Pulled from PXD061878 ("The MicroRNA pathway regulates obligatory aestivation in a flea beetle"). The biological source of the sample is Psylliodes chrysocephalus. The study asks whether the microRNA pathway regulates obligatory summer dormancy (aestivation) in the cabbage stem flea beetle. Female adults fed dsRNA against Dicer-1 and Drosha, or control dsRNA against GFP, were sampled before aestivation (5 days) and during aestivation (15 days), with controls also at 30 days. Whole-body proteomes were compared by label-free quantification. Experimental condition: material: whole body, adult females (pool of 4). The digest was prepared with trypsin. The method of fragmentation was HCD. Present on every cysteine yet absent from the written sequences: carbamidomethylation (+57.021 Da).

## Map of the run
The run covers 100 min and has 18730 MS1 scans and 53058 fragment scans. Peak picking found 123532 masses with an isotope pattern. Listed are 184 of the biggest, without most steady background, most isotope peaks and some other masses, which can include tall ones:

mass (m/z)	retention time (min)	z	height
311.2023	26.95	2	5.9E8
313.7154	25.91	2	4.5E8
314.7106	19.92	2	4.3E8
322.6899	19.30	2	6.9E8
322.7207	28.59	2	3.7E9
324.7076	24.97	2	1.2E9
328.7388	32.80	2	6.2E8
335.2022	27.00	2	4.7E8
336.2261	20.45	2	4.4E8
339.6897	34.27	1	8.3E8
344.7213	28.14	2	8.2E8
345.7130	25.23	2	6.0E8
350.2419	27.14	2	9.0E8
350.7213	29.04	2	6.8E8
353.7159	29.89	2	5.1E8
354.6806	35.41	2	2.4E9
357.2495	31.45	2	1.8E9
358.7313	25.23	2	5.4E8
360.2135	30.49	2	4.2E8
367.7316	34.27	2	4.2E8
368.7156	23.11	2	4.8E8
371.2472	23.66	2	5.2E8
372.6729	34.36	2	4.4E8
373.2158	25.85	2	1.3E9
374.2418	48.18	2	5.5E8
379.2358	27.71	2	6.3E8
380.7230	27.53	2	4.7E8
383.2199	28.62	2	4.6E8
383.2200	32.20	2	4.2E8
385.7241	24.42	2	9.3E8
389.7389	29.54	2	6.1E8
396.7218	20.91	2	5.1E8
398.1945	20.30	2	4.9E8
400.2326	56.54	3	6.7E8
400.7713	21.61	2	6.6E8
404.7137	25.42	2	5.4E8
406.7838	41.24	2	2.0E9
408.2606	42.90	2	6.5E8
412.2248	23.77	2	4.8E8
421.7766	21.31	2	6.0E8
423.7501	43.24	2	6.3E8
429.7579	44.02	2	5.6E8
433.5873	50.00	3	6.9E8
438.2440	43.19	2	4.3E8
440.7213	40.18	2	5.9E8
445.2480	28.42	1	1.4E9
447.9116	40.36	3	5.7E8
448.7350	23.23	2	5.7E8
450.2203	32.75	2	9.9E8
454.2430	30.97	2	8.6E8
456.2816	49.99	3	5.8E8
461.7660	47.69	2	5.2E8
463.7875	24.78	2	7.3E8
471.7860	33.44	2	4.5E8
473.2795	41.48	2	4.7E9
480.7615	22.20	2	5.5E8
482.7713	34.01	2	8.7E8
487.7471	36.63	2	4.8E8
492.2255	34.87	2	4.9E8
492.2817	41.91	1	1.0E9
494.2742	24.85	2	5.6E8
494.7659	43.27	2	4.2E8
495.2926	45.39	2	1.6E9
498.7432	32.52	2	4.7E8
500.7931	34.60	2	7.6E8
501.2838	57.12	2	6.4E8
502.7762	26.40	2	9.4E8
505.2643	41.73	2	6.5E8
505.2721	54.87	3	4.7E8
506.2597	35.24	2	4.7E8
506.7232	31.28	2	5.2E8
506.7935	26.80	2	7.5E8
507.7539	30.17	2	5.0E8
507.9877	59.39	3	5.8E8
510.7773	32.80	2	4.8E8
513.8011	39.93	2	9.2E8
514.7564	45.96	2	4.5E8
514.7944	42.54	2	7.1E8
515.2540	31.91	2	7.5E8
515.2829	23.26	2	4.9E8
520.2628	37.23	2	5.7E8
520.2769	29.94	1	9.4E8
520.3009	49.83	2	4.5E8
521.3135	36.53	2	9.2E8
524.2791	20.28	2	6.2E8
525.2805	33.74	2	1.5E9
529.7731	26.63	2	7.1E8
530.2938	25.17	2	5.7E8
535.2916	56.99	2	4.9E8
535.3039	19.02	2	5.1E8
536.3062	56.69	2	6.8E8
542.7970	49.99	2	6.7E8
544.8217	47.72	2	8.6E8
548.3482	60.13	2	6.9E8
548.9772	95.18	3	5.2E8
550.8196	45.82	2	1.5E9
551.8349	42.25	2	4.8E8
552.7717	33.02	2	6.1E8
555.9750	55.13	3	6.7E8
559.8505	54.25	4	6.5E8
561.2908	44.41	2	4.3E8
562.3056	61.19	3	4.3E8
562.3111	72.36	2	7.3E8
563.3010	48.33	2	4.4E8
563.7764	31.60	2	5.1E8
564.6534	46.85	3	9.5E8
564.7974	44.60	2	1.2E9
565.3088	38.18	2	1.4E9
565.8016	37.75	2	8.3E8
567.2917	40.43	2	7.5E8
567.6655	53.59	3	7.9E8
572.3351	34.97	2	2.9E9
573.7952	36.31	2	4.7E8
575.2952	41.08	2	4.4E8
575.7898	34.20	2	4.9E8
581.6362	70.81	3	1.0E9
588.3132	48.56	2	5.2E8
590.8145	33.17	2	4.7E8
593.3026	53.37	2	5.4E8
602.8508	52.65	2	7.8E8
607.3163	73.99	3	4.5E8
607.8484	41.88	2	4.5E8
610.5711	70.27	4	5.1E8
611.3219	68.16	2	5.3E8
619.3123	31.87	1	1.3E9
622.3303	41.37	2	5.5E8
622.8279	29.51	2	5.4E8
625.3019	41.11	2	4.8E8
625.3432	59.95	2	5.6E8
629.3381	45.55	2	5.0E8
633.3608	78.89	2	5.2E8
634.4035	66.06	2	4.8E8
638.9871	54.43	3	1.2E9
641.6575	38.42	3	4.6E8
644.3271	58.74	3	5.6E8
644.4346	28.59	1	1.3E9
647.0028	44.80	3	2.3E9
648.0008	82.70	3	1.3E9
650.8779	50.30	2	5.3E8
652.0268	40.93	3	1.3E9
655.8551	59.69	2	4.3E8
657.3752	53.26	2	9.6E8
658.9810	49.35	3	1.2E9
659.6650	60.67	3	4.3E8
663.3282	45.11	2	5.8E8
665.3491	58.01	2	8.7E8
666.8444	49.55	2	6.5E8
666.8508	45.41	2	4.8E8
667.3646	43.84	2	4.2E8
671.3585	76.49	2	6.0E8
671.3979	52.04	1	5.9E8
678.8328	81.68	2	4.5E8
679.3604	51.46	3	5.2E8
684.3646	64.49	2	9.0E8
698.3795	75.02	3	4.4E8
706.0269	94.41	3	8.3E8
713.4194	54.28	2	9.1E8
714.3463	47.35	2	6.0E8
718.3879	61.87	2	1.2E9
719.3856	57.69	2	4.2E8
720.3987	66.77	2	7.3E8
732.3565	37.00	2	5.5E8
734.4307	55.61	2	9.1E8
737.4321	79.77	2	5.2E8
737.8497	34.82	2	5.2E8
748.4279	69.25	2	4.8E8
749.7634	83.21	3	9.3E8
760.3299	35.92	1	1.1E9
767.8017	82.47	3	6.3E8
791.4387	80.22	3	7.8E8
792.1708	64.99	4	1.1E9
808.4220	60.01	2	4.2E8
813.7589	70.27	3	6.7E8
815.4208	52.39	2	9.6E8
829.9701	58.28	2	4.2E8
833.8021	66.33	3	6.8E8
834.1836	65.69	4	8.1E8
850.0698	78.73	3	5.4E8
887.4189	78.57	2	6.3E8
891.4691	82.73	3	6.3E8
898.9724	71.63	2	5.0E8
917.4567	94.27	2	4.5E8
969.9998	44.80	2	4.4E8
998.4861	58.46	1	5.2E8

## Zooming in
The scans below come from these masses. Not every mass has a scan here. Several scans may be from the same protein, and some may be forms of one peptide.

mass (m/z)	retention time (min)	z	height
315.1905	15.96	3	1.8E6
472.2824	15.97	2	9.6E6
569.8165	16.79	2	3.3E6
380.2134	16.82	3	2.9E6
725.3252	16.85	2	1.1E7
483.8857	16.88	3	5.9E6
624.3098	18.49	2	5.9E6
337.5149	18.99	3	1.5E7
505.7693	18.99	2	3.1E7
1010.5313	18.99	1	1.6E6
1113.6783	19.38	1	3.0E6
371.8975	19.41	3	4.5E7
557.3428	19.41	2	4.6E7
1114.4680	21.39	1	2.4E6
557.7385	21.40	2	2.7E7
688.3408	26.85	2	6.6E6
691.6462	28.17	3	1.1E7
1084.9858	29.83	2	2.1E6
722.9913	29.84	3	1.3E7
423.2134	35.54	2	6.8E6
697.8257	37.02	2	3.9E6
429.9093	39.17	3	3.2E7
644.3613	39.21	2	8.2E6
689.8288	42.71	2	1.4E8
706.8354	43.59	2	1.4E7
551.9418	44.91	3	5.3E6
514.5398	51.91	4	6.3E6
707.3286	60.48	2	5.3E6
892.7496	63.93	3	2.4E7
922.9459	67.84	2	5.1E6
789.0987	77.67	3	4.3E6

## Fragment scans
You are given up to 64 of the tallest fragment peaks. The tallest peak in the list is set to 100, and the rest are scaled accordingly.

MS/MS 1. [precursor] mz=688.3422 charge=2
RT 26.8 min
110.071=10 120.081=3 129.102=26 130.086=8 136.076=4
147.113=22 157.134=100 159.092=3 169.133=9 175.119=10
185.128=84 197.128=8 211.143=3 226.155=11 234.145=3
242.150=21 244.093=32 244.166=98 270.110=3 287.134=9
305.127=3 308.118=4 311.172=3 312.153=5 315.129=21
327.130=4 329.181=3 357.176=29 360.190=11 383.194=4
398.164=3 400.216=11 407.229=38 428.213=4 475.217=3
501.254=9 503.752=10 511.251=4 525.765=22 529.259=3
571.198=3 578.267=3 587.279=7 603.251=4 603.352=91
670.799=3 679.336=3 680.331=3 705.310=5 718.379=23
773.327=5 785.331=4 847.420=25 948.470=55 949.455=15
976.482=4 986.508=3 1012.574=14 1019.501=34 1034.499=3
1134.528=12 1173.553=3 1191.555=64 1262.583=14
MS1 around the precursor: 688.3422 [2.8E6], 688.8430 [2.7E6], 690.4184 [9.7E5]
Possible sequences:
- LAGDATEDPVYPK - secure
Annotated peaks: 157.134 (a2) | 244.166 (y2) | 603.352 (y5) | 185.128 (b2) | 1191.555 (y11) | 948.470 (y8) | 407.229 (y3) | 1019.501 (y9) | 244.093 (int. AGD) | 357.176 (b4) | 129.102 (y1-H2O) | 847.420 (y7) | 718.379 (y6) | 147.113 (y1) | 242.150 (b3) | 315.129 (int. AGDA) | 1262.583 (y12) | 1134.528 (y10) | 226.155 (y2-H2O) | 400.216 (a5) | 360.190 (int. PVY) | 169.133 (int. PV-CO) | 501.254 (y9-H2O(2+)) | 130.086 (y1-NH3) | 197.128 (int. PV) | 587.279 (y11-H2O(2+)) | 773.327 (b8) | 312.153 (int. DPV) | 136.076 (immonium Y) | 428.213 (b5) | 511.251 (b6-H2O) | 679.336 (p-H2O(2+)) | 529.259 (b6) | 329.181 (a4) | 475.217 (int. DPVY) | 1173.553 (y11-H2O)

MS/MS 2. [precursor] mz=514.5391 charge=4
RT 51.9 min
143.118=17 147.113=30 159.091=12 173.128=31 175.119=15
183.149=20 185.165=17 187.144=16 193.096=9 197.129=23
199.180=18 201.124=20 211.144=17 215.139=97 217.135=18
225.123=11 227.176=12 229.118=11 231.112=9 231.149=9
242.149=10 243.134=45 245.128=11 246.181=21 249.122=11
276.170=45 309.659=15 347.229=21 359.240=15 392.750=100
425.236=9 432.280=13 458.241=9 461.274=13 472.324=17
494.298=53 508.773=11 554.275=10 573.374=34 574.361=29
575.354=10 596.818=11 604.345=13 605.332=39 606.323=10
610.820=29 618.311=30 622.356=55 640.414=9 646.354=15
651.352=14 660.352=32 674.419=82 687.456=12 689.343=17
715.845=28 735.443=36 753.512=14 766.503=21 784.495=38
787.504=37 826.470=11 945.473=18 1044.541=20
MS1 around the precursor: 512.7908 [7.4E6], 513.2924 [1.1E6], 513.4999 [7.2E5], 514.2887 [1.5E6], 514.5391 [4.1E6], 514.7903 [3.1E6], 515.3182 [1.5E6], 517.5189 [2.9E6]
Possible sequences:
- FKPFGTEGKDLVIQFTVK as its M+1 isotope - secure
Annotated peaks: 622.356 (y5) | 494.298 (y4) | 276.170 (b2) | 605.332 (y5-NH3) | 735.443 (y6) | 660.352 (b12(2+)) | 147.113 (y1) | 610.820 (b11(2+)) | 347.229 (y3) | 246.181 (y2) | 651.352 (b12-H2O(2+)) | 604.345 (y5-H2O) | 554.275 (b10(2+))

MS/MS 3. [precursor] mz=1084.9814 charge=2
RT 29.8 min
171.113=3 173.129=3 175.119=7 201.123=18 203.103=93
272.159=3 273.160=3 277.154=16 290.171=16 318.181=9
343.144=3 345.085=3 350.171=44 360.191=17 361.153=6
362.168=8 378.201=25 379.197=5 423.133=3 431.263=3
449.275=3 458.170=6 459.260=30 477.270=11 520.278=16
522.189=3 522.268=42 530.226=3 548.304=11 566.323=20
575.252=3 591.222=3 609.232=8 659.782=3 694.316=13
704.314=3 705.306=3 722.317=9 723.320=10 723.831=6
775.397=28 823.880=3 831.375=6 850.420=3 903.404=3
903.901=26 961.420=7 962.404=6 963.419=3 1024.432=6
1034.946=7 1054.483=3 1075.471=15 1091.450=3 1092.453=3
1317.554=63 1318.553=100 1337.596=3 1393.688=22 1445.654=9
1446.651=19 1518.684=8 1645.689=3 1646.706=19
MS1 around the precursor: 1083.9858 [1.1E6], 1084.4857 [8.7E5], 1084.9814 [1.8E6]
Possible sequences:
- VFDCSLKPEEMHGDSPYR as its M+2 isotope - secure
Annotated peaks: 1318.553 (y11 M+1) | 1317.554 (y11) | 522.268 (y4) | 903.901 (y15(2+) M+1) | 1646.706 (b14 M+1) | 1446.651 (y12 M+1) | 1075.471 (p-NH3(2+)) | 694.316 (y6) | 723.320 (y12(2+)) | 1445.654 (y12) | 722.317 (b6) | 362.168 (b3) | 609.232 (b5) | 175.119 (y1) | 361.153 (int. CSL) | 831.375 (y7) | 962.404 (y8) | 903.404 (y15(2+)) | 1092.453 (y9 M+1) | 423.133 (int. FDC) | 850.420 (b7) | 704.314 (b6-H2O) | 1091.450 (y9) | 343.144 (int. CSL-H2O) | 591.222 (b5-H2O) | 659.782 (b11-H2O(2+)) | 1645.689 (b14)

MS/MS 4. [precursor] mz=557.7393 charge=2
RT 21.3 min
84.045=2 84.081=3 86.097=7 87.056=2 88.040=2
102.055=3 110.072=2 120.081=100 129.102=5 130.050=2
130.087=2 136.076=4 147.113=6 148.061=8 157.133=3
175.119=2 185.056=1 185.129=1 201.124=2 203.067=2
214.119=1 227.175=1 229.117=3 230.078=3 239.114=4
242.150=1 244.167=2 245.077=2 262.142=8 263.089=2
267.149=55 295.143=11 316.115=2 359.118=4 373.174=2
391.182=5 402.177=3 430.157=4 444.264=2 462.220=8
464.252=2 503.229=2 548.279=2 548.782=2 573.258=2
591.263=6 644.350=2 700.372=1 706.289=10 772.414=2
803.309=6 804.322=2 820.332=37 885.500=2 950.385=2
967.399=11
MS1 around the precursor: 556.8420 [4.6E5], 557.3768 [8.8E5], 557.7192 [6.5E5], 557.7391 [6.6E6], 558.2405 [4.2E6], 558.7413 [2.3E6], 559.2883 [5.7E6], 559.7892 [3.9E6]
Possible sequences:
- FFNDEAEDK - secure
Annotated peaks: 120.081 (immonium F) | 267.149 (a2) | 820.332 (y7) | 967.399 (y8) | 295.143 (b2) | 706.289 (y6) | 462.220 (y4) | 262.142 (y2) | 591.263 (y5) | 147.113 (y1) | 803.309 (y7-NH3) | 391.182 (y3) | 129.102 (y1-H2O) | 359.118 (int. NDE) | 430.157 (int. NDEA) | 230.078 (int. ND) | 84.081 (immonium K-NH3) | 102.055 (immonium E) | 373.174 (y3-H2O) | 130.087 (y1-NH3) | 573.258 (y5-H2O) | 245.077 (int. DE) | 84.045 (immonium E-H2O) | 87.056 (immonium N) | 316.115 (int. DEA) | 88.040 (immonium D)

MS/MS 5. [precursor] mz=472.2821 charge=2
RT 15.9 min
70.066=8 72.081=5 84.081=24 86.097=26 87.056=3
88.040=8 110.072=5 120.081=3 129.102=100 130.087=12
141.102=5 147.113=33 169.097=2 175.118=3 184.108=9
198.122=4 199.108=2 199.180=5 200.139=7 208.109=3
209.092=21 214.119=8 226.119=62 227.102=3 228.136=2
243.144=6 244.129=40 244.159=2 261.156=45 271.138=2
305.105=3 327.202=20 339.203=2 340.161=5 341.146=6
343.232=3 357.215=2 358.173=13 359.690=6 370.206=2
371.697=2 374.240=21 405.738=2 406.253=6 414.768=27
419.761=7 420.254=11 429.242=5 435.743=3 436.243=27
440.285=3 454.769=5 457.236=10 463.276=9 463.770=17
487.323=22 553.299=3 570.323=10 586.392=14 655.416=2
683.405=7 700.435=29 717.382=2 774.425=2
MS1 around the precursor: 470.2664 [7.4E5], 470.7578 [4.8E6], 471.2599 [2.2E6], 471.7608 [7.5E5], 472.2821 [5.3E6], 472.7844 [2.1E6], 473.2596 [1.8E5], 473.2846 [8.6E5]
Possible sequences:
- DKNVLINK - secure
Annotated peaks: 129.102 (y1-H2O) | 226.119 (b2-H2O) | 261.156 (y2) | 244.129 (b2) | 147.113 (y1) | 700.435 (y6) | 414.768 (y7(2+)) | 86.097 (immonium L/I) | 84.081 (immonium K-NH3) | 487.323 (y4) | 374.240 (y3) | 327.202 (int. NVL) | 463.770 (p-NH3(2+)) | 586.392 (y5) | 358.173 (b3) | 130.087 (y1-NH3) | 570.323 (b5) | 457.236 (b4) | 463.276 (p-H2O(2+)) | 214.119 (int. NV) | 88.040 (a1) | 200.139 (int. IN-CO) | 683.405 (b6) | 341.146 (b3-NH3) | 243.144 (y2-H2O) | 406.253 (y7-NH3(2+)) | 340.161 (b3-H2O) | 72.081 (immonium V) | 227.102 (b2-NH3) | 87.056 (immonium N) | 553.299 (b5-NH3) | 440.285 (int. NVLI) | 655.416 (a6) | 228.136 (int. IN) | 357.215 (y3-NH3)

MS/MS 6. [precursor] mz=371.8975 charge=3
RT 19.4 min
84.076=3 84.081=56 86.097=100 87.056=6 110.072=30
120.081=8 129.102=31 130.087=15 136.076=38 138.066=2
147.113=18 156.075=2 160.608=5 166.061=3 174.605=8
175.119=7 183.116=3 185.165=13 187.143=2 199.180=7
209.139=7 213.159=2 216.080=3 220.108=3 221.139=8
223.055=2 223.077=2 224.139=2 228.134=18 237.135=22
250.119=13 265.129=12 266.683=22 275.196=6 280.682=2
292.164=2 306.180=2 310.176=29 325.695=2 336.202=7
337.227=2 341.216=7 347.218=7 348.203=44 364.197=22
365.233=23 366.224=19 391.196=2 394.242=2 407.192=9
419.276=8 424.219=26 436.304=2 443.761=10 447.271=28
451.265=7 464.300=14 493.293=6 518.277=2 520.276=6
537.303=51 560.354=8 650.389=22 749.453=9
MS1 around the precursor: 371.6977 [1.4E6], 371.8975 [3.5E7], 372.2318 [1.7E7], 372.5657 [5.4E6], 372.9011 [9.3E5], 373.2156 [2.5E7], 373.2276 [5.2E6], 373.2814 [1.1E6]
Possible sequences:
- KVHVILNYK - secure
Annotated peaks: 86.097 (immonium L/I) | 84.081 (immonium K-NH3) | 537.303 (y4) | 348.203 (b3-NH3) | 136.076 (immonium Y) | 129.102 (y1-H2O) | 110.072 (immonium H) | 310.176 (y2) | 447.271 (b4-NH3) | 424.219 (y3) | 365.233 (b3) | 237.135 (int. VH) | 650.389 (y5) | 366.224 (p-NH3(3+)) | 147.113 (y1) | 228.134 (int. LN) | 130.087 (y1-NH3) | 464.300 (b4) | 185.165 (int. VI-CO) | 443.761 (y7(2+)) | 407.192 (y3-NH3) | 749.453 (y6) | 560.354 (b5-NH3) | 174.605 (b3-NH3(2+)) | 336.202 (int. VHV) | 209.139 (int. VH-CO) | 347.218 (b3-H2O) | 341.216 (int. ILN) | 87.056 (immonium N) | 520.276 (y4-NH3) | 493.293 (y8(2+)) | 183.116 (b3(2+)) | 394.242 (b7-NH3(2+)) | 337.227 (b6-NH3(2+)) | 391.196 (int. LNY) | 224.139 (b4-NH3(2+)) | 292.164 (y2-H2O) | 325.695 (y5(2+)) | 280.682 (b5-NH3(2+)) | 436.304 (a4) | 213.159 (int. VI)

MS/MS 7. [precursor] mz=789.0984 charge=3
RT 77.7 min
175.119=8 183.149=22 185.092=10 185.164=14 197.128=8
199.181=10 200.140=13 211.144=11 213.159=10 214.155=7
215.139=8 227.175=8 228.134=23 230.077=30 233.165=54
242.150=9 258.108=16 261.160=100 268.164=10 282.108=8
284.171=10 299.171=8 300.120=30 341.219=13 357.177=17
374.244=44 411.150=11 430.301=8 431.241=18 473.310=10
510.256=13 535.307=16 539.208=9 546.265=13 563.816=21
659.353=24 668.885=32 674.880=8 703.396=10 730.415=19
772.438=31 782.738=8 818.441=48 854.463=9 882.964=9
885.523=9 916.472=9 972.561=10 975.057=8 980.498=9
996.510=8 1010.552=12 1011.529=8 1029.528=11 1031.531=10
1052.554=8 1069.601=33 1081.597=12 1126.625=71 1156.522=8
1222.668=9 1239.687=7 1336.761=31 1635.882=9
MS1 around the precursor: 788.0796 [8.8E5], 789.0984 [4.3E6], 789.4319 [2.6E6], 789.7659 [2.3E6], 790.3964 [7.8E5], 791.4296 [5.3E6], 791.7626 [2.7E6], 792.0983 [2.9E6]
Possible sequences:
- FLIVQEPSDPIGPSIILDFHK - secure
Annotated peaks: 261.160 (b2) | 1126.625 (y10) | 233.165 (a2) | 818.441 (y15(2+)) | 374.244 (b3) | 1069.601 (y9) | 668.885 (y12(2+)) | 1336.761 (y12) | 772.438 (y6) | 300.120 (int. PSD) | 659.353 (y5) | 228.134 (int. VQ) | 183.149 (int. PI-CO) | 563.816 (y10(2+)) | 730.415 (b6) | 431.241 (y3) | 357.177 (int. VQE) | 535.307 (y9(2+)) | 258.108 (int. QE) | 185.164 (int. IV-CO) | 341.219 (int. IVQ) | 546.265 (y4) | 200.140 (int. VQ-CO) | 510.256 (int. PSDPI) | 1029.528 (b9) | 211.144 (int. PI) | 213.159 (int. IV) | 972.561 (y8) | 268.164 (int. PIG) | 284.171 (y2) | 185.092 (int. PS) | 199.181 (int. LI-CO) | 473.310 (b4) | 1222.668 (y11-NH3) | 882.964 (y16(2+)) | 1635.882 (y15) | 885.523 (y7) | 1011.529 (b9-H2O) | 282.108 (int. PSD-H2O) | 996.510 (y18(2+)) | 227.175 (int. LI) | 1239.687 (y11)

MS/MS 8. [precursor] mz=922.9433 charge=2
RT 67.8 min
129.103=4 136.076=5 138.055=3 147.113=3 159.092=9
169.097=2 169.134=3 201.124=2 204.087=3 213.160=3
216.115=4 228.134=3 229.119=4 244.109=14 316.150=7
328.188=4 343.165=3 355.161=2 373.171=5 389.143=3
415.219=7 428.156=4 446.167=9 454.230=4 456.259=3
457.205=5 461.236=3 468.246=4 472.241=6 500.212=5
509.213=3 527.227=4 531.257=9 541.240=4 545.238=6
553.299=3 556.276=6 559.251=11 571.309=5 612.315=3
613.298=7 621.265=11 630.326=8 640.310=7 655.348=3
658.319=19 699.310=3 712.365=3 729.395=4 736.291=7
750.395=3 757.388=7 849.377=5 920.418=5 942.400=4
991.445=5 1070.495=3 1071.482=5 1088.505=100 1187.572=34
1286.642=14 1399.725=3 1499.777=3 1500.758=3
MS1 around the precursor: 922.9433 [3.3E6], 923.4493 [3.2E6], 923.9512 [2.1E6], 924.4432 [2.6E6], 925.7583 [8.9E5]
Possible sequences:
- GWSDLVVPAALDCANEK - secure
Annotated peaks: 1088.505 (y10) | 1187.572 (y11) | 658.319 (b6) | 244.109 (b2) | 1286.642 (y12) | 621.265 (y5) | 559.251 (b5) | 446.167 (b4) | 159.092 (immonium W) | 531.257 (a5) | 630.326 (a6) | 316.150 (int. SDL) | 415.219 (int. SDLV) | 640.310 (b6-H2O) | 757.388 (b7) | 736.291 (y6) | 920.418 (y8) | 1071.482 (y10-NH3) | 373.171 (y3-NH3) | 849.377 (y7) | 991.445 (y9) | 428.156 (b4-H2O) | 328.188 (int. DLV) | 729.395 (a7) | 129.103 (y1-H2O) | 541.240 (b5-H2O) | 229.119 (int. DL) | 216.115 (a2) | 468.246 (int. PAALD) | 213.160 (int. LV) | 1399.725 (y13) | 389.143 (int. WSD) | 1070.495 (y10-H2O) | 147.113 (y1) | 461.236 (y4) | 169.097 (int. PA) | 201.124 (int. DL-CO)

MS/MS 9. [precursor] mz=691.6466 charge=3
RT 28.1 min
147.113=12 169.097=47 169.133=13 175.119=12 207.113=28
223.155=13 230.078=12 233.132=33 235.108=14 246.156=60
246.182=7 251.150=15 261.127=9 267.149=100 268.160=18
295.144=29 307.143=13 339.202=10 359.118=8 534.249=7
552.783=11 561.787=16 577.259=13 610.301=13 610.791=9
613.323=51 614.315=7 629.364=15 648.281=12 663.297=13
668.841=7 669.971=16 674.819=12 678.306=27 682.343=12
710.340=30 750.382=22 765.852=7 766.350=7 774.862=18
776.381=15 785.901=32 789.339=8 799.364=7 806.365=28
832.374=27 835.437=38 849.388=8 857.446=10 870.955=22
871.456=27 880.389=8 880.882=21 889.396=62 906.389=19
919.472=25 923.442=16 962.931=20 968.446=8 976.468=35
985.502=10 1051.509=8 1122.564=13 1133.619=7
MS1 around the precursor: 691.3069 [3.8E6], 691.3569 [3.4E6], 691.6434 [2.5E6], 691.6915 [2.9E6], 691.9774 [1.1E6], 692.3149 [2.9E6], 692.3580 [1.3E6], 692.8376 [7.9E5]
Possible sequences:
- FFNDEAEDKGIQTSEDAR as its M+1 isotope - secure
Annotated peaks: 267.149 (a2) | 889.396 (y16(2+)) | 246.156 (y2) | 976.468 (y9) | 710.340 (y13(2+)) | 295.144 (b2) | 806.365 (y7) | 678.306 (y6) | 832.374 (y15(2+)) | 880.882 (y16-NH3(2+)) | 962.931 (y17(2+)) | 774.862 (y14(2+)) | 577.259 (y5) | 610.301 (y11(2+)) | 674.819 (y12(2+)) | 175.119 (y1) | 230.078 (int. ND) | 552.783 (y10(2+)) | 880.389 (y16-H2O(2+)) | 359.118 (int. NDE) | 789.339 (y7-NH3) | 766.350 (y14-NH3(2+)) | 765.852 (y14-H2O(2+))

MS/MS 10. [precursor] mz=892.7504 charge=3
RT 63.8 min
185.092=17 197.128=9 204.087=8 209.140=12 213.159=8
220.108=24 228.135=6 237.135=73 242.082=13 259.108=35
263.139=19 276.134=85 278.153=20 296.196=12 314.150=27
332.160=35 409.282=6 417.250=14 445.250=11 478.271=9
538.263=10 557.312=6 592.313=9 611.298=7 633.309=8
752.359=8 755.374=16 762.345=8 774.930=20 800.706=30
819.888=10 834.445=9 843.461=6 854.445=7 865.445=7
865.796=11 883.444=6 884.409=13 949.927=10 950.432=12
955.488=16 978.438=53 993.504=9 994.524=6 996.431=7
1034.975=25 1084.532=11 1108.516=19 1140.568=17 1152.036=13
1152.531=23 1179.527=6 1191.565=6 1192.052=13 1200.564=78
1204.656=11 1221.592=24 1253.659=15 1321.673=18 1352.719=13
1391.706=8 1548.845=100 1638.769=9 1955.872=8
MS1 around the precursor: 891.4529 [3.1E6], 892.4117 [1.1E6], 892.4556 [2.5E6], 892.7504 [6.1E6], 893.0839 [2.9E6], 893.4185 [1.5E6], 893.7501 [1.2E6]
Possible sequences: unassigned

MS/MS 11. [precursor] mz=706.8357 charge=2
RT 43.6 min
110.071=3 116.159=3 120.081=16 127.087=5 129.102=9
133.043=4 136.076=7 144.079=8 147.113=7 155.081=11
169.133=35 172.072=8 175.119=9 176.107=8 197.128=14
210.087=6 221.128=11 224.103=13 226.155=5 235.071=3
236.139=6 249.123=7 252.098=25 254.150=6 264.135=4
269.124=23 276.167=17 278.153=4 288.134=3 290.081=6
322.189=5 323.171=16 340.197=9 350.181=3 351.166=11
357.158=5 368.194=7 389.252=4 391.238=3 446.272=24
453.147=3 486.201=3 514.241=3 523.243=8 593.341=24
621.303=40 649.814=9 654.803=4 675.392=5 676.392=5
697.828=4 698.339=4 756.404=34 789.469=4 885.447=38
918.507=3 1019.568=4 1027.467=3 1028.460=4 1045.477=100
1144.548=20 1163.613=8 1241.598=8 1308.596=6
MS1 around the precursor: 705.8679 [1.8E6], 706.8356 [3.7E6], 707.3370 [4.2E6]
Possible sequences:
- NGPVCEYFGITR - secure
Annotated peaks: 1045.477 (y8) | 621.303 (y10(2+)) | 885.447 (y7) | 169.133 (int. PV-CO) | 756.404 (y6) | 252.098 (b3-NH3) | 593.341 (y5) | 446.272 (y4) | 269.124 (b3) | 1144.548 (y9) | 276.167 (y2) | 120.081 (immonium F) | 197.128 (int. PV) | 155.081 (int. GP) | 351.166 (b4-NH3) | 649.814 (y11(2+)) | 340.197 (a4) | 175.119 (y1) | 144.079 (a2) | 172.072 (b2) | 523.243 (y8(2+)) | 1241.598 (y10) | 136.076 (immonium Y) | 368.194 (b4) | 254.150 (int. GPV) | 290.081 (int. CE) | 357.158 (int. PVC) | 127.087 (int. GP-CO) | 133.043 (immonium C(cam)) | 1028.460 (y8-NH3) | 389.252 (y3) | 697.828 (p-H2O(2+)) | 453.147 (int. CEY) | 486.201 (int. PVCE) | 1027.467 (y8-H2O) | 350.181 (b4-H2O) | 514.241 (y8-H2O(2+))

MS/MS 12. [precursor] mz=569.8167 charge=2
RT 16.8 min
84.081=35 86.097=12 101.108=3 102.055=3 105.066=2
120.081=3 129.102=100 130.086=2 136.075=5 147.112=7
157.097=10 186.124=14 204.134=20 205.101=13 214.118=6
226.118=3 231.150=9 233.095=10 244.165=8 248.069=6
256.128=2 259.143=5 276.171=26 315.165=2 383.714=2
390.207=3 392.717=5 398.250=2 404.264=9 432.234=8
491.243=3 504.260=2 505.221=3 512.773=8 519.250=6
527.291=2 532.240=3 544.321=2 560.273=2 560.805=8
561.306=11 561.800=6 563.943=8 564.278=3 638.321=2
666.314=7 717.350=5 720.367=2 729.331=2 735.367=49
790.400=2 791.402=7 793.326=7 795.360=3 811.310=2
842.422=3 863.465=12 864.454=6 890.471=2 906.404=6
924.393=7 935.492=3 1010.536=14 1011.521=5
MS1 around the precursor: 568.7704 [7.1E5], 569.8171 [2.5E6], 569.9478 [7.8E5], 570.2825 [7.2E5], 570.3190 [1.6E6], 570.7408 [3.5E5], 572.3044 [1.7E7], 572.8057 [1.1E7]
Possible sequences:
- KFKPFGTEGK - secure
Annotated peaks: 129.102 (y1-H2O) | 735.367 (y7) | 84.081 (immonium K-NH3) | 276.171 (b2) | 204.134 (y2) | 1010.536 (y9) | 186.124 (y2-H2O) | 863.465 (y8) | 561.306 (p-NH3(2+)) | 404.264 (b3) | 560.805 (p-H2O(2+)) | 432.234 (y8(2+)) | 147.112 (y1) | 717.350 (y7-H2O) | 259.143 (b2-NH3) | 120.081 (immonium F) | 491.243 (y5) | 532.240 (int. PFGTE) | 102.055 (immonium E) | 935.492 (b8) | 101.108 (a1) | 130.086 (y1-NH3) | 638.321 (y6) | 315.165 (y3-H2O)
Looks chimeric with: RIQEKEEEFENTR [z=3] - 390.207 (y3) | 398.250 (b3) | 519.250 (y4) | 527.291 (b4) | 795.360 (y6)

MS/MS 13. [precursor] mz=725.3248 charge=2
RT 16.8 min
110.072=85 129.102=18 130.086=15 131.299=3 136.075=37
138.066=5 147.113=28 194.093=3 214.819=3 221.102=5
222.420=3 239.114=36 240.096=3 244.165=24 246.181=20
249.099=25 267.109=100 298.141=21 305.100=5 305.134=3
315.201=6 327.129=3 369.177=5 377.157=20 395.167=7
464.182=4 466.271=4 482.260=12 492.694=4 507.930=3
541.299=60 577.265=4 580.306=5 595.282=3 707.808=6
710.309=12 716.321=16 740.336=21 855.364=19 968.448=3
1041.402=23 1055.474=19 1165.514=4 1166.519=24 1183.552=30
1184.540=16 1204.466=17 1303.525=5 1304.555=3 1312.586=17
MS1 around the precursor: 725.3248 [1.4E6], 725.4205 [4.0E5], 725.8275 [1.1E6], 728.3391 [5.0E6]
Possible sequences:
- HEQSIDCGGGYVK - secure
Annotated peaks: 267.109 (b2) | 110.072 (immonium H) | 136.075 (immonium Y) | 239.114 (a2) | 1183.552 (y11) | 147.113 (y1) | 249.099 (b2-H2O) | 1166.519 (y11-NH3) | 1041.402 (b10) | 740.336 (y7) | 246.181 (y2) | 377.157 (b3-H2O) | 1055.474 (y10) | 855.364 (y8) | 129.102 (y1-H2O) | 1204.466 (b11) | 1312.586 (y12) | 716.321 (p-H2O(2+)) | 130.086 (y1-NH3) | 710.309 (b6) | 395.167 (b3) | 1303.525 (b12) | 580.306 (y6) | 466.271 (y4) | 577.265 (b5-H2O) | 1165.514 (y11-H2O) | 464.182 (b8(2+)) | 492.694 (b9(2+)) | 595.282 (b5) | 968.448 (y9)

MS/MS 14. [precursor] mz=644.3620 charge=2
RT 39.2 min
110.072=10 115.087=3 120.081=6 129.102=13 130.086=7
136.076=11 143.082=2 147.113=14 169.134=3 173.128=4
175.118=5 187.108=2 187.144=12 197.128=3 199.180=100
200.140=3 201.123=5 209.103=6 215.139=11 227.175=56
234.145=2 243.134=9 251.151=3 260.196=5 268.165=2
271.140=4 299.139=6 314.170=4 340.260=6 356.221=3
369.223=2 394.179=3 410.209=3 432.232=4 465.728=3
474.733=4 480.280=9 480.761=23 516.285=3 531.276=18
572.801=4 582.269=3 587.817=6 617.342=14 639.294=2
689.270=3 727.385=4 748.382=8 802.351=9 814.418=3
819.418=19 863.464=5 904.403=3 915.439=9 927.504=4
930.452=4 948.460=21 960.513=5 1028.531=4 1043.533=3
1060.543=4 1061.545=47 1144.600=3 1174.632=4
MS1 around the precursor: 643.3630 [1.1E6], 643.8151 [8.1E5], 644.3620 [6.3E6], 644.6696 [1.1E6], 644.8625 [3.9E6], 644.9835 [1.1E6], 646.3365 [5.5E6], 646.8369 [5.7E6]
Possible sequences:
- IILEAMHGYIK - secure
Annotated peaks: 199.180 (a2) | 227.175 (b2) | 1061.545 (y9) | 948.460 (y8) | 819.418 (y7) | 531.276 (y9(2+)) | 147.113 (y1) | 617.342 (y5) | 129.102 (y1-H2O) | 136.076 (immonium Y) | 215.139 (int. LE-CO) | 110.072 (immonium H) | 480.280 (y4) | 243.134 (int. LE) | 748.382 (y6) | 130.086 (y1-NH3) | 587.817 (y10(2+)) | 340.260 (b3) | 260.196 (y2) | 930.452 (y8-H2O) | 314.170 (int. LEA) | 1174.632 (y10) | 1028.531 (b9) | 474.733 (y8(2+)) | 410.209 (y7(2+)) | 1043.533 (y9-H2O) | 465.728 (y8-H2O(2+)) | 356.221 (int. ILE)

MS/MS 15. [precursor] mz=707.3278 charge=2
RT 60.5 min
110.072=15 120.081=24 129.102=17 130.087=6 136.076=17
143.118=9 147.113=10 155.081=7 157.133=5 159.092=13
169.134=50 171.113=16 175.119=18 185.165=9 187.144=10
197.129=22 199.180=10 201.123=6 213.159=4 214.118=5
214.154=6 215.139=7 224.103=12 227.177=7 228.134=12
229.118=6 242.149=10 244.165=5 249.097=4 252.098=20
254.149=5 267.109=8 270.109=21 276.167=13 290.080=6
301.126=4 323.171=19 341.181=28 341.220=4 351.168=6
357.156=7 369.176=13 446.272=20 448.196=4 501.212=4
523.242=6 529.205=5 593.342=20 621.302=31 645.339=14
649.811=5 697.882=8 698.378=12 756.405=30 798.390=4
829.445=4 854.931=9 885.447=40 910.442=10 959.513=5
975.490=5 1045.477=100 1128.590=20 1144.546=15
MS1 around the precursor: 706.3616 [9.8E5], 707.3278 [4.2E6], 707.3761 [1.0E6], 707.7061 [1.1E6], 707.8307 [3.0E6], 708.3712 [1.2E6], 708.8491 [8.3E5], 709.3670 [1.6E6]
Compared with scan 11, this peptide measures about 0.98 Da heavier. Shared peaks include that scan's y5, y6, y7, y8, y8(2+), y9, y10(2+) and y11(2+). Moved by the same mass: that scan's b3 to 270.109, b4 to 369.176.
Possible sequences:
- N[+0.9840]GPVCEYFGITR - secure
Annotated peaks: 1045.477 (y8) | 169.134 (int. PV-CO) | 885.447 (y7) | 621.302 (y10(2+)) | 756.405 (y6) | 341.181 (a4) | 120.081 (immonium F) | 197.129 (int. PV) | 270.109 (b3) | 593.342 (y5) | 252.098 (b3-H2O) | 446.272 (y4) | 175.119 (y1) | 136.076 (immonium Y) | 171.113 (int. GI) | 1144.546 (y9) | 369.176 (b4) | 276.167 (y2) | 187.144 (int. IT-CO) | 143.118 (int. GI-CO) | 155.081 (int. GP) | 215.139 (int. IT) | 290.080 (int. CE) | 351.168 (b4-H2O) | 523.242 (y8(2+)) | 529.205 (b5) | 649.811 (y11(2+)) | 254.149 (int. GPV) | 501.212 (a5)

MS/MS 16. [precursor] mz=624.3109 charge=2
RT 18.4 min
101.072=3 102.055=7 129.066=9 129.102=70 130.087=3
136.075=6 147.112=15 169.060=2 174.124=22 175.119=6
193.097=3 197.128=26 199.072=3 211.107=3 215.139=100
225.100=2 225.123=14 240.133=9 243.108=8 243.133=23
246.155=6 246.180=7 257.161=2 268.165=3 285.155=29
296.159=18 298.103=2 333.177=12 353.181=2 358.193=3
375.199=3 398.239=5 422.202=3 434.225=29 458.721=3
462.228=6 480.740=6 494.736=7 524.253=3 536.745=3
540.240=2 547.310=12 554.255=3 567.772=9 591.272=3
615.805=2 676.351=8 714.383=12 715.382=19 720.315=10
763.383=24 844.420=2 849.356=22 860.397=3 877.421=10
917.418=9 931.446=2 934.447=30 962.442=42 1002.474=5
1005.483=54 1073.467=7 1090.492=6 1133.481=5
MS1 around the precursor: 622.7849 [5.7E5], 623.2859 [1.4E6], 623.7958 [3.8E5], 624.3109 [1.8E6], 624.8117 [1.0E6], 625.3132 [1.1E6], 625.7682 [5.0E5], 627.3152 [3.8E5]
Possible sequences:
- EIAGNSEITGEK - secure
Annotated peaks: 215.139 (a2) | 129.102 (y1-H2O) | 1005.483 (y10) | 934.447 (y9) | 434.225 (y4) | 763.383 (y7) | 243.133 (b2) | 296.159 (b3-H2O) | 147.112 (y1) | 225.123 (b2-H2O) | 547.310 (y5) | 333.177 (y3) | 877.421 (y8) | 129.066 (int. AG) | 917.418 (y9-NH3) | 243.108 (int. AGN) | 676.351 (y6) | 494.736 (y10-NH3(2+)) | 102.055 (a1) | 860.397 (y8-NH3) | 130.087 (y1-NH3) | 101.072 (int. AG-CO) | 554.255 (b6-H2O) | 458.721 (y9-H2O(2+)) | 353.181 (b4-H2O)

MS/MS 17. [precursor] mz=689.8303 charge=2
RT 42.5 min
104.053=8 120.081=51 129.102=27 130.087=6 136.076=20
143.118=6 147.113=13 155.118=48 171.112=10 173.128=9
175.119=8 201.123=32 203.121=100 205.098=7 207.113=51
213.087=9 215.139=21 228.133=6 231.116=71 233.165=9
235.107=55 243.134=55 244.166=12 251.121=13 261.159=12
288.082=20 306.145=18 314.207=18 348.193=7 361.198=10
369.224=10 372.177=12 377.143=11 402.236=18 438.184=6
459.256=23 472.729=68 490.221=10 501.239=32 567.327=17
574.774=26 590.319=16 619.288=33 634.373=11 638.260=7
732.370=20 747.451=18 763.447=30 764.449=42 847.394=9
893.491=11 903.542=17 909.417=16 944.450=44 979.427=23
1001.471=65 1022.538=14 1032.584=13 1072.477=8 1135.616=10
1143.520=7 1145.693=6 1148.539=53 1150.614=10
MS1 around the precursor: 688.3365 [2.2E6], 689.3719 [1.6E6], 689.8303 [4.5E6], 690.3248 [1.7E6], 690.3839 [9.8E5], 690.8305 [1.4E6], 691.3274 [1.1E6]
Possible sequences:
- VMFGPDICGPGTK - secure
Annotated peaks: 203.121 (a2) | 231.116 (b2) | 472.729 (y9(2+)) | 1001.471 (y10) | 1148.539 (y11) | 120.081 (immonium F) | 944.450 (y9) | 619.288 (y6) | 501.239 (y10(2+)) | 129.102 (y1-H2O) | 574.774 (y11(2+)) | 459.256 (y5) | 732.370 (y7) | 402.236 (y4) | 147.113 (y1) | 847.394 (y8) | 213.087 (int. PD) | 104.053 (immonium M) | 205.098 (int. FG) | 130.087 (y1-NH3)

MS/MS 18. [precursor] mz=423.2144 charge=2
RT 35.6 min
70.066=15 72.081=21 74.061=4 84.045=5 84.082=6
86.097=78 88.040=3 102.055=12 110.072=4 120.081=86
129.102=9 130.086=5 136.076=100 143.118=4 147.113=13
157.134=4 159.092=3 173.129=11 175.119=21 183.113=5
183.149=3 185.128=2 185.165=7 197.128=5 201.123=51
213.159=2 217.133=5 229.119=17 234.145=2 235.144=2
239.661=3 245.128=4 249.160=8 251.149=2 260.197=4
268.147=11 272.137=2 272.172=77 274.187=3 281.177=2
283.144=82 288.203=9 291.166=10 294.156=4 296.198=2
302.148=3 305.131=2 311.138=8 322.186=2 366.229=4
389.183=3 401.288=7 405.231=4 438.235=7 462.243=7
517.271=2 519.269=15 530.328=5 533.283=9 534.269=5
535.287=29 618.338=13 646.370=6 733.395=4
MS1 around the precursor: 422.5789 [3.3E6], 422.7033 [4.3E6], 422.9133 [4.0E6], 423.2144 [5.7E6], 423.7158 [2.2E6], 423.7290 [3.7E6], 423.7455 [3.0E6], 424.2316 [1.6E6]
Possible sequences:
- YFPFGSK - secure
Annotated peaks: 136.076 (immonium Y) | 120.081 (immonium F) | 283.144 (a2) | 535.287 (y5) | 70.066 (immonium P) | 147.113 (y1) | 268.147 (y5(2+)) | 291.166 (y3) | 129.102 (y1-H2O) | 311.138 (b2) | 438.235 (y4) | 84.082 (immonium K-NH3) | 217.133 (int. FP-CO) | 130.086 (y1-NH3) | 245.128 (int. FP) | 302.148 (int. PFG) | 389.183 (int. PFGS) | 234.145 (y2) | 517.271 (y5-H2O)

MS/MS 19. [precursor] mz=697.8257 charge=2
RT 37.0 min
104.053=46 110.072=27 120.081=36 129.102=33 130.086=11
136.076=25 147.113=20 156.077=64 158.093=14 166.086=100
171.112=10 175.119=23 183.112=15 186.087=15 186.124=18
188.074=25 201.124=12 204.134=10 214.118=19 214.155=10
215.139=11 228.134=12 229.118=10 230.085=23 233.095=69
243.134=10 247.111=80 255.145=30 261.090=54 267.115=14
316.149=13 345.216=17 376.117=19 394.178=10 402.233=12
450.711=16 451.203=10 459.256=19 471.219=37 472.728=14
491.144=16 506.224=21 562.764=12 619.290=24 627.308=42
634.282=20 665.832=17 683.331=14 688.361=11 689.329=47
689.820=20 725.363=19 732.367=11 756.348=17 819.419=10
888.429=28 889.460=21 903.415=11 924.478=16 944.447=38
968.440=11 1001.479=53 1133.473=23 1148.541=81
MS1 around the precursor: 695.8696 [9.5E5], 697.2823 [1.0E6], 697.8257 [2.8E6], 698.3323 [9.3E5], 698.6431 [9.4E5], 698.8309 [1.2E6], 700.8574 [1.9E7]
Relative to scan 17, the neutral mass is about 15.99 Da heavier. Recurring here: that scan's y4, y5, y6, y7, y9, y9(2+), y10 and y11. Moved by the same mass: that scan's b2 to 247.111.
Possible sequences:
- VM[+15.9949]FGPDICGPGTK - secure
Annotated peaks: 1148.541 (y11) | 247.111 (b2) | 1001.479 (y10) | 104.053 (immonium M) | 944.447 (y9) | 120.081 (immonium F) | 129.102 (y1-H2O) | 619.290 (y6) | 147.113 (y1) | 459.256 (y5) | 183.112 (b2-CH4SO) | 472.728 (y9(2+)) | 402.233 (y4) | 732.367 (y7) | 130.086 (y1-NH3) | 394.178 (b3) | 451.203 (b4)

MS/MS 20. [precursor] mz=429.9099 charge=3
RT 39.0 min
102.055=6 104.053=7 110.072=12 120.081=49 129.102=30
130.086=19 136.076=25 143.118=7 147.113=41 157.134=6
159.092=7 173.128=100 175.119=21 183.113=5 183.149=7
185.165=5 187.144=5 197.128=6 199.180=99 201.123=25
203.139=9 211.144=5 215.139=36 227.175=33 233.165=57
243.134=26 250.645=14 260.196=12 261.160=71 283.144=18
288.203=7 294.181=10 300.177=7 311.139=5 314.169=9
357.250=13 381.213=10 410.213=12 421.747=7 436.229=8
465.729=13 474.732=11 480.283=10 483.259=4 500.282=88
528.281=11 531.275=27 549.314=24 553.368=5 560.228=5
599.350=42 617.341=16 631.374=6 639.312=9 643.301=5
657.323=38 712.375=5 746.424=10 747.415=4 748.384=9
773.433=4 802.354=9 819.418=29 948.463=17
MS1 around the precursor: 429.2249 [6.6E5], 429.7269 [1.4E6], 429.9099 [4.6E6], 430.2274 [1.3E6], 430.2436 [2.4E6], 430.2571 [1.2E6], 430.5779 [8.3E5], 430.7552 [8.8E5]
Same neutral mass as scan 14, in a different charge state and at about the same time. The peaks in common include scan 14's y4, y5, y6, y7, y7(2+), y8, y8(2+) and y9(2+).
Possible sequences:
- IILEAMHGYIK - secure
Annotated peaks: 199.180 (a2) | 147.113 (y1) | 227.175 (b2) | 129.102 (y1-H2O) | 819.418 (y7) | 531.275 (y9(2+)) | 136.076 (immonium Y) | 130.086 (y1-NH3) | 948.463 (y8) | 617.341 (y5) | 465.729 (y8-H2O(2+)) | 260.196 (y2) | 410.213 (y7(2+)) | 110.072 (immonium H) | 474.732 (y8(2+)) | 480.283 (y4) | 314.169 (int. LEA) | 748.384 (y6) | 104.053 (immonium M) | 102.055 (immonium E)

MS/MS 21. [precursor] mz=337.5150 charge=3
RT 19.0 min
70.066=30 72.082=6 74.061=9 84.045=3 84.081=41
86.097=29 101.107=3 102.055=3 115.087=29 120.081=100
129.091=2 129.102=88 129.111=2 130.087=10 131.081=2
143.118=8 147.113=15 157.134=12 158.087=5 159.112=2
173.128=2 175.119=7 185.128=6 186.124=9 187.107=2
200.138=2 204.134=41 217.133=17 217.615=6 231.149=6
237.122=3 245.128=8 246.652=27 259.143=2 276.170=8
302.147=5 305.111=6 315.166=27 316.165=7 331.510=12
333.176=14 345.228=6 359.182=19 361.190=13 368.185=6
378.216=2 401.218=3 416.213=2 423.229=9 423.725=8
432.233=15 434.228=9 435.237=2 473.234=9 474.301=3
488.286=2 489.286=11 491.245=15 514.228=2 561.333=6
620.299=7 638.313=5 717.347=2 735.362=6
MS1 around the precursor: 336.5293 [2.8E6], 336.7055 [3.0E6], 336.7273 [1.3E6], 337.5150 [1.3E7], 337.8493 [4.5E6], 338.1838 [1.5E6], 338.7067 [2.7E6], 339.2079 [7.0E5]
Against scan 12, the neutral mass is about 128.10 Da lighter. The peaks in common include that scan's y1, y2, y5, y6, y7 and y8(2+). Shifted by that mass: scan 12's b3 to 276.170 (b2 here).
Possible sequences:
- FKPFGTEGK - secure
Annotated peaks: 120.081 (immonium F) | 129.102 (y1-H2O) | 204.134 (y2) | 84.081 (immonium K-NH3) | 70.066 (immonium P) | 315.166 (y3-H2O) | 359.182 (y7-H2O(2+)) | 217.133 (int. PF-CO) | 491.245 (y5) | 432.233 (y8(2+)) | 147.113 (y1) | 333.176 (y3) | 331.510 (p-H2O(3+)) | 130.087 (y1-NH3) | 434.228 (y4) | 423.229 (y8-H2O(2+)) | 74.061 (y1(2+)) | 473.234 (y5-H2O) | 186.124 (y2-H2O) | 276.170 (b2) | 245.128 (int. PF) | 423.725 (y8-NH3(2+)) | 620.299 (y6-H2O) | 345.228 (a3) | 735.362 (y7) | 368.185 (y7(2+)) | 217.615 (y4(2+)) | 638.313 (y6) | 302.147 (int. PFG) | 158.087 (y3-H2O(2+)) | 102.055 (immonium E) | 101.107 (immonium K) | 237.122 (y5-H2O(2+)) | 84.045 (immonium E-H2O) | 187.107 (y2-NH3) | 259.143 (b2-NH3) | 416.213 (y4-H2O) | 717.347 (y7-H2O)

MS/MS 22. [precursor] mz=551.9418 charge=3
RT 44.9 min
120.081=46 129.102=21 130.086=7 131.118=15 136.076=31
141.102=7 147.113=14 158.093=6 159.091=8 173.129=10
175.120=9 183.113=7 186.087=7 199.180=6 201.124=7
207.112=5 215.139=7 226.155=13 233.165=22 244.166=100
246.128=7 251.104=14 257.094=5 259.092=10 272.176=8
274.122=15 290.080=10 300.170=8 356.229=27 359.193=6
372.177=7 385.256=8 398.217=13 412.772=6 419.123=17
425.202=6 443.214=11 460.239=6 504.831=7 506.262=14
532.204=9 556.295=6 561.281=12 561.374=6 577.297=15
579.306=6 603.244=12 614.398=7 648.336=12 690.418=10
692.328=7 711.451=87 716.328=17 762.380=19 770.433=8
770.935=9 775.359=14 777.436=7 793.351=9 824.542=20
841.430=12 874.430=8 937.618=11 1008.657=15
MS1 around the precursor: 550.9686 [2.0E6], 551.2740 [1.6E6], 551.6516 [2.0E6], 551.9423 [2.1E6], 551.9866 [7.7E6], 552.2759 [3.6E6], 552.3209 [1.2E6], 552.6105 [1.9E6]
Possible sequences:
- LFHYMTVNAAFDPK - secure
Annotated peaks: 244.166 (y2) | 120.081 (immonium F) | 136.076 (immonium Y) | 233.165 (a2) | 129.102 (y1-H2O) | 762.380 (y7) | 577.297 (y5) | 506.262 (y4) | 775.359 (b6-H2O) | 147.113 (y1) | 398.217 (b3) | 226.155 (y2-H2O) | 648.336 (y6) | 561.281 (b4) | 874.430 (b7-H2O) | 692.328 (b5) | 130.086 (y1-NH3) | 359.193 (y3)
Looks chimeric with: ICEEIAIIPTKPLR [z=3] - 175.120 (y1) | 274.122 (b2) | 385.256 (y3) | 532.204 (b4) | 614.398 (y5) | 711.451 (y6) | 716.328 (b6) | 824.542 (y7) | 937.618 (y8) | 1008.657 (y9)

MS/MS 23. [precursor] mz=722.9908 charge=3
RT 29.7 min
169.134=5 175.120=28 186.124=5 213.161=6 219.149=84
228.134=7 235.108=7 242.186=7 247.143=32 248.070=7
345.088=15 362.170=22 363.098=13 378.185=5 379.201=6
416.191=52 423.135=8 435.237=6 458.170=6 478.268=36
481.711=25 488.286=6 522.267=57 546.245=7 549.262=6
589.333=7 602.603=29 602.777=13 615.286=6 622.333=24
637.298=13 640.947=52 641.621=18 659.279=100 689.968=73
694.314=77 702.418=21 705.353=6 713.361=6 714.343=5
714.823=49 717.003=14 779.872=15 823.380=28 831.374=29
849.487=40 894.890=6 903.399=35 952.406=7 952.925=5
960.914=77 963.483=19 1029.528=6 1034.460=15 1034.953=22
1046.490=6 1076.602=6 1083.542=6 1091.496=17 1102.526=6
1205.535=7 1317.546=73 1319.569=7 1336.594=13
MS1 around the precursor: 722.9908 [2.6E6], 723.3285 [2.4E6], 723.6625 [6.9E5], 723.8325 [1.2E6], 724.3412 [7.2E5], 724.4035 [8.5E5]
Possible sequences:
- VFDCSLKPEEMHGDSPYR - secure
Annotated peaks: 659.279 (y11(2+)) | 219.149 (a2) | 960.914 (y16(2+)) | 694.314 (y6) | 1317.546 (y11) | 689.968 (y17(3+)) | 522.267 (y4) | 416.191 (y7(2+)) | 640.947 (y16(3+)) | 714.823 (y12-NH3(2+)) | 903.399 (y15(2+)) | 247.143 (b2) | 831.374 (y7) | 602.603 (y15(3+)) | 175.120 (y1) | 823.380 (y14(2+)) | 481.711 (y8(2+)) | 1034.953 (y17(2+) M+1) | 362.170 (b3) | 1034.460 (y17(2+)) | 779.872 (y13(2+)) | 345.088 (int. DCS-H2O) | 363.098 (int. DCS) | 637.298 (y5) | 1336.594 (b11) | 423.135 (int. FDC) | 1319.569 (b11-NH3) | 248.070 (int. CS) | 952.406 (y16-NH3(2+)) | 242.186 (int. LK) | 1205.535 (b10) | 894.890 (y15-NH3(2+)) | 435.237 (y3)

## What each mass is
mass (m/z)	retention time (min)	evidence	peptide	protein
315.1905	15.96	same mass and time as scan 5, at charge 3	DKNVLINK	Calreticulin (A0A9P0CJQ3)
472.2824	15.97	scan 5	DKNVLINK	Calreticulin (A0A9P0CJQ3)
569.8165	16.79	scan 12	KFKPFGTEGK	Calreticulin (A0A9P0CJQ3)
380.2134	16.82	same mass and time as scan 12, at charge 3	KFKPFGTEGK	Calreticulin (A0A9P0CJQ3)
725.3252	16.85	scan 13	HEQSIDCGGGYVK	Calreticulin (A0A9P0CJQ3)
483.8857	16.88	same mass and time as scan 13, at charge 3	HEQSIDCGGGYVK	Calreticulin (A0A9P0CJQ3)
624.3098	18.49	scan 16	EIAGNSEITGEK	Sulfhydryl oxidase (A0A9P0CI35)
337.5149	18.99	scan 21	FKPFGTEGK	Calreticulin (A0A9P0CJQ3)
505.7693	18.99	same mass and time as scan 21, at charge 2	FKPFGTEGK	Calreticulin (A0A9P0CJQ3)
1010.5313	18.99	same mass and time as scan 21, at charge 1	FKPFGTEGK	Calreticulin (A0A9P0CJQ3)
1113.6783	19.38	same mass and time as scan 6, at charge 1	KVHVILNYK	Calreticulin (A0A9P0CJQ3)
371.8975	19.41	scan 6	KVHVILNYK	Calreticulin (A0A9P0CJQ3)
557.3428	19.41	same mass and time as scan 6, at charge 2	KVHVILNYK	Calreticulin (A0A9P0CJQ3)
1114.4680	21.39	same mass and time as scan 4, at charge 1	FFNDEAEDK	Calreticulin (A0A9P0CJQ3)
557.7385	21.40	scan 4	FFNDEAEDK	Calreticulin (A0A9P0CJQ3)
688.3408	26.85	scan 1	LAGDATEDPVYPK	Sulfhydryl oxidase (A0A9P0CI35)
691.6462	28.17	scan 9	FFNDEAEDKGIQTSEDAR as its M+1 isotope	Calreticulin (A0A9P0CJQ3)
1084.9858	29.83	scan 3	VFDCSLKPEEMHGDSPYR as its M+2 isotope	Calreticulin (A0A9P0CJQ3)
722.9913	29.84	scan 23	VFDCSLKPEEMHGDSPYR	Calreticulin (A0A9P0CJQ3)
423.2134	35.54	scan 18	YFPFGSK	Sulfhydryl oxidase (A0A9P0CI35)
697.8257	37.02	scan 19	VM[+15.9949]FGPDICGPGTK	Calreticulin (A0A9P0CJQ3)
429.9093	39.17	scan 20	IILEAMHGYIK	Sulfhydryl oxidase (A0A9P0CI35)
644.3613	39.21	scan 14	IILEAMHGYIK	Sulfhydryl oxidase (A0A9P0CI35)
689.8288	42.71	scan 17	VMFGPDICGPGTK	Calreticulin (A0A9P0CJQ3)
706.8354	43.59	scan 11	NGPVCEYFGITR	Sulfhydryl oxidase (A0A9P0CI35)
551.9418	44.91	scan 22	LFHYMTVNAAFDPK	Sulfhydryl oxidase (A0A9P0CI35)
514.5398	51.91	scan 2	FKPFGTEGKDLVIQFTVK as its M+1 isotope	Calreticulin (A0A9P0CJQ3)
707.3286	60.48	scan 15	N[+0.9840]GPVCEYFGITR	Sulfhydryl oxidase (A0A9P0CI35)
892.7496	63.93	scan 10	unknown	-
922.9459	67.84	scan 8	GWSDLVVPAALDCANEK	Sulfhydryl oxidase (A0A9P0CI35)
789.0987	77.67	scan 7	FLIVQEPSDPIGPSIILDFHK	Sulfhydryl oxidase (A0A9P0CI35)

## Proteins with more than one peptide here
- Scans 1, 7, 8, 11, 14, 15, 16, 18, 20 and 22: 8 peptides of Sulfhydryl oxidase (PSYICH_LOCUS12, A0A9P0CI35). These scans cover residues 93-121, 197-217, 332-343, 357-363, 427-440, 449-459 and 504-516 of its 608 residues.
- Scans 2, 3, 4, 5, 6, 9, 12, 13, 17, 19, 21 and 23: 10 peptides of Calreticulin (PSYICH_LOCUS3617, A0A9P0CJQ3). These scans cover residues 55-72 and 79-158 of its 401 residues.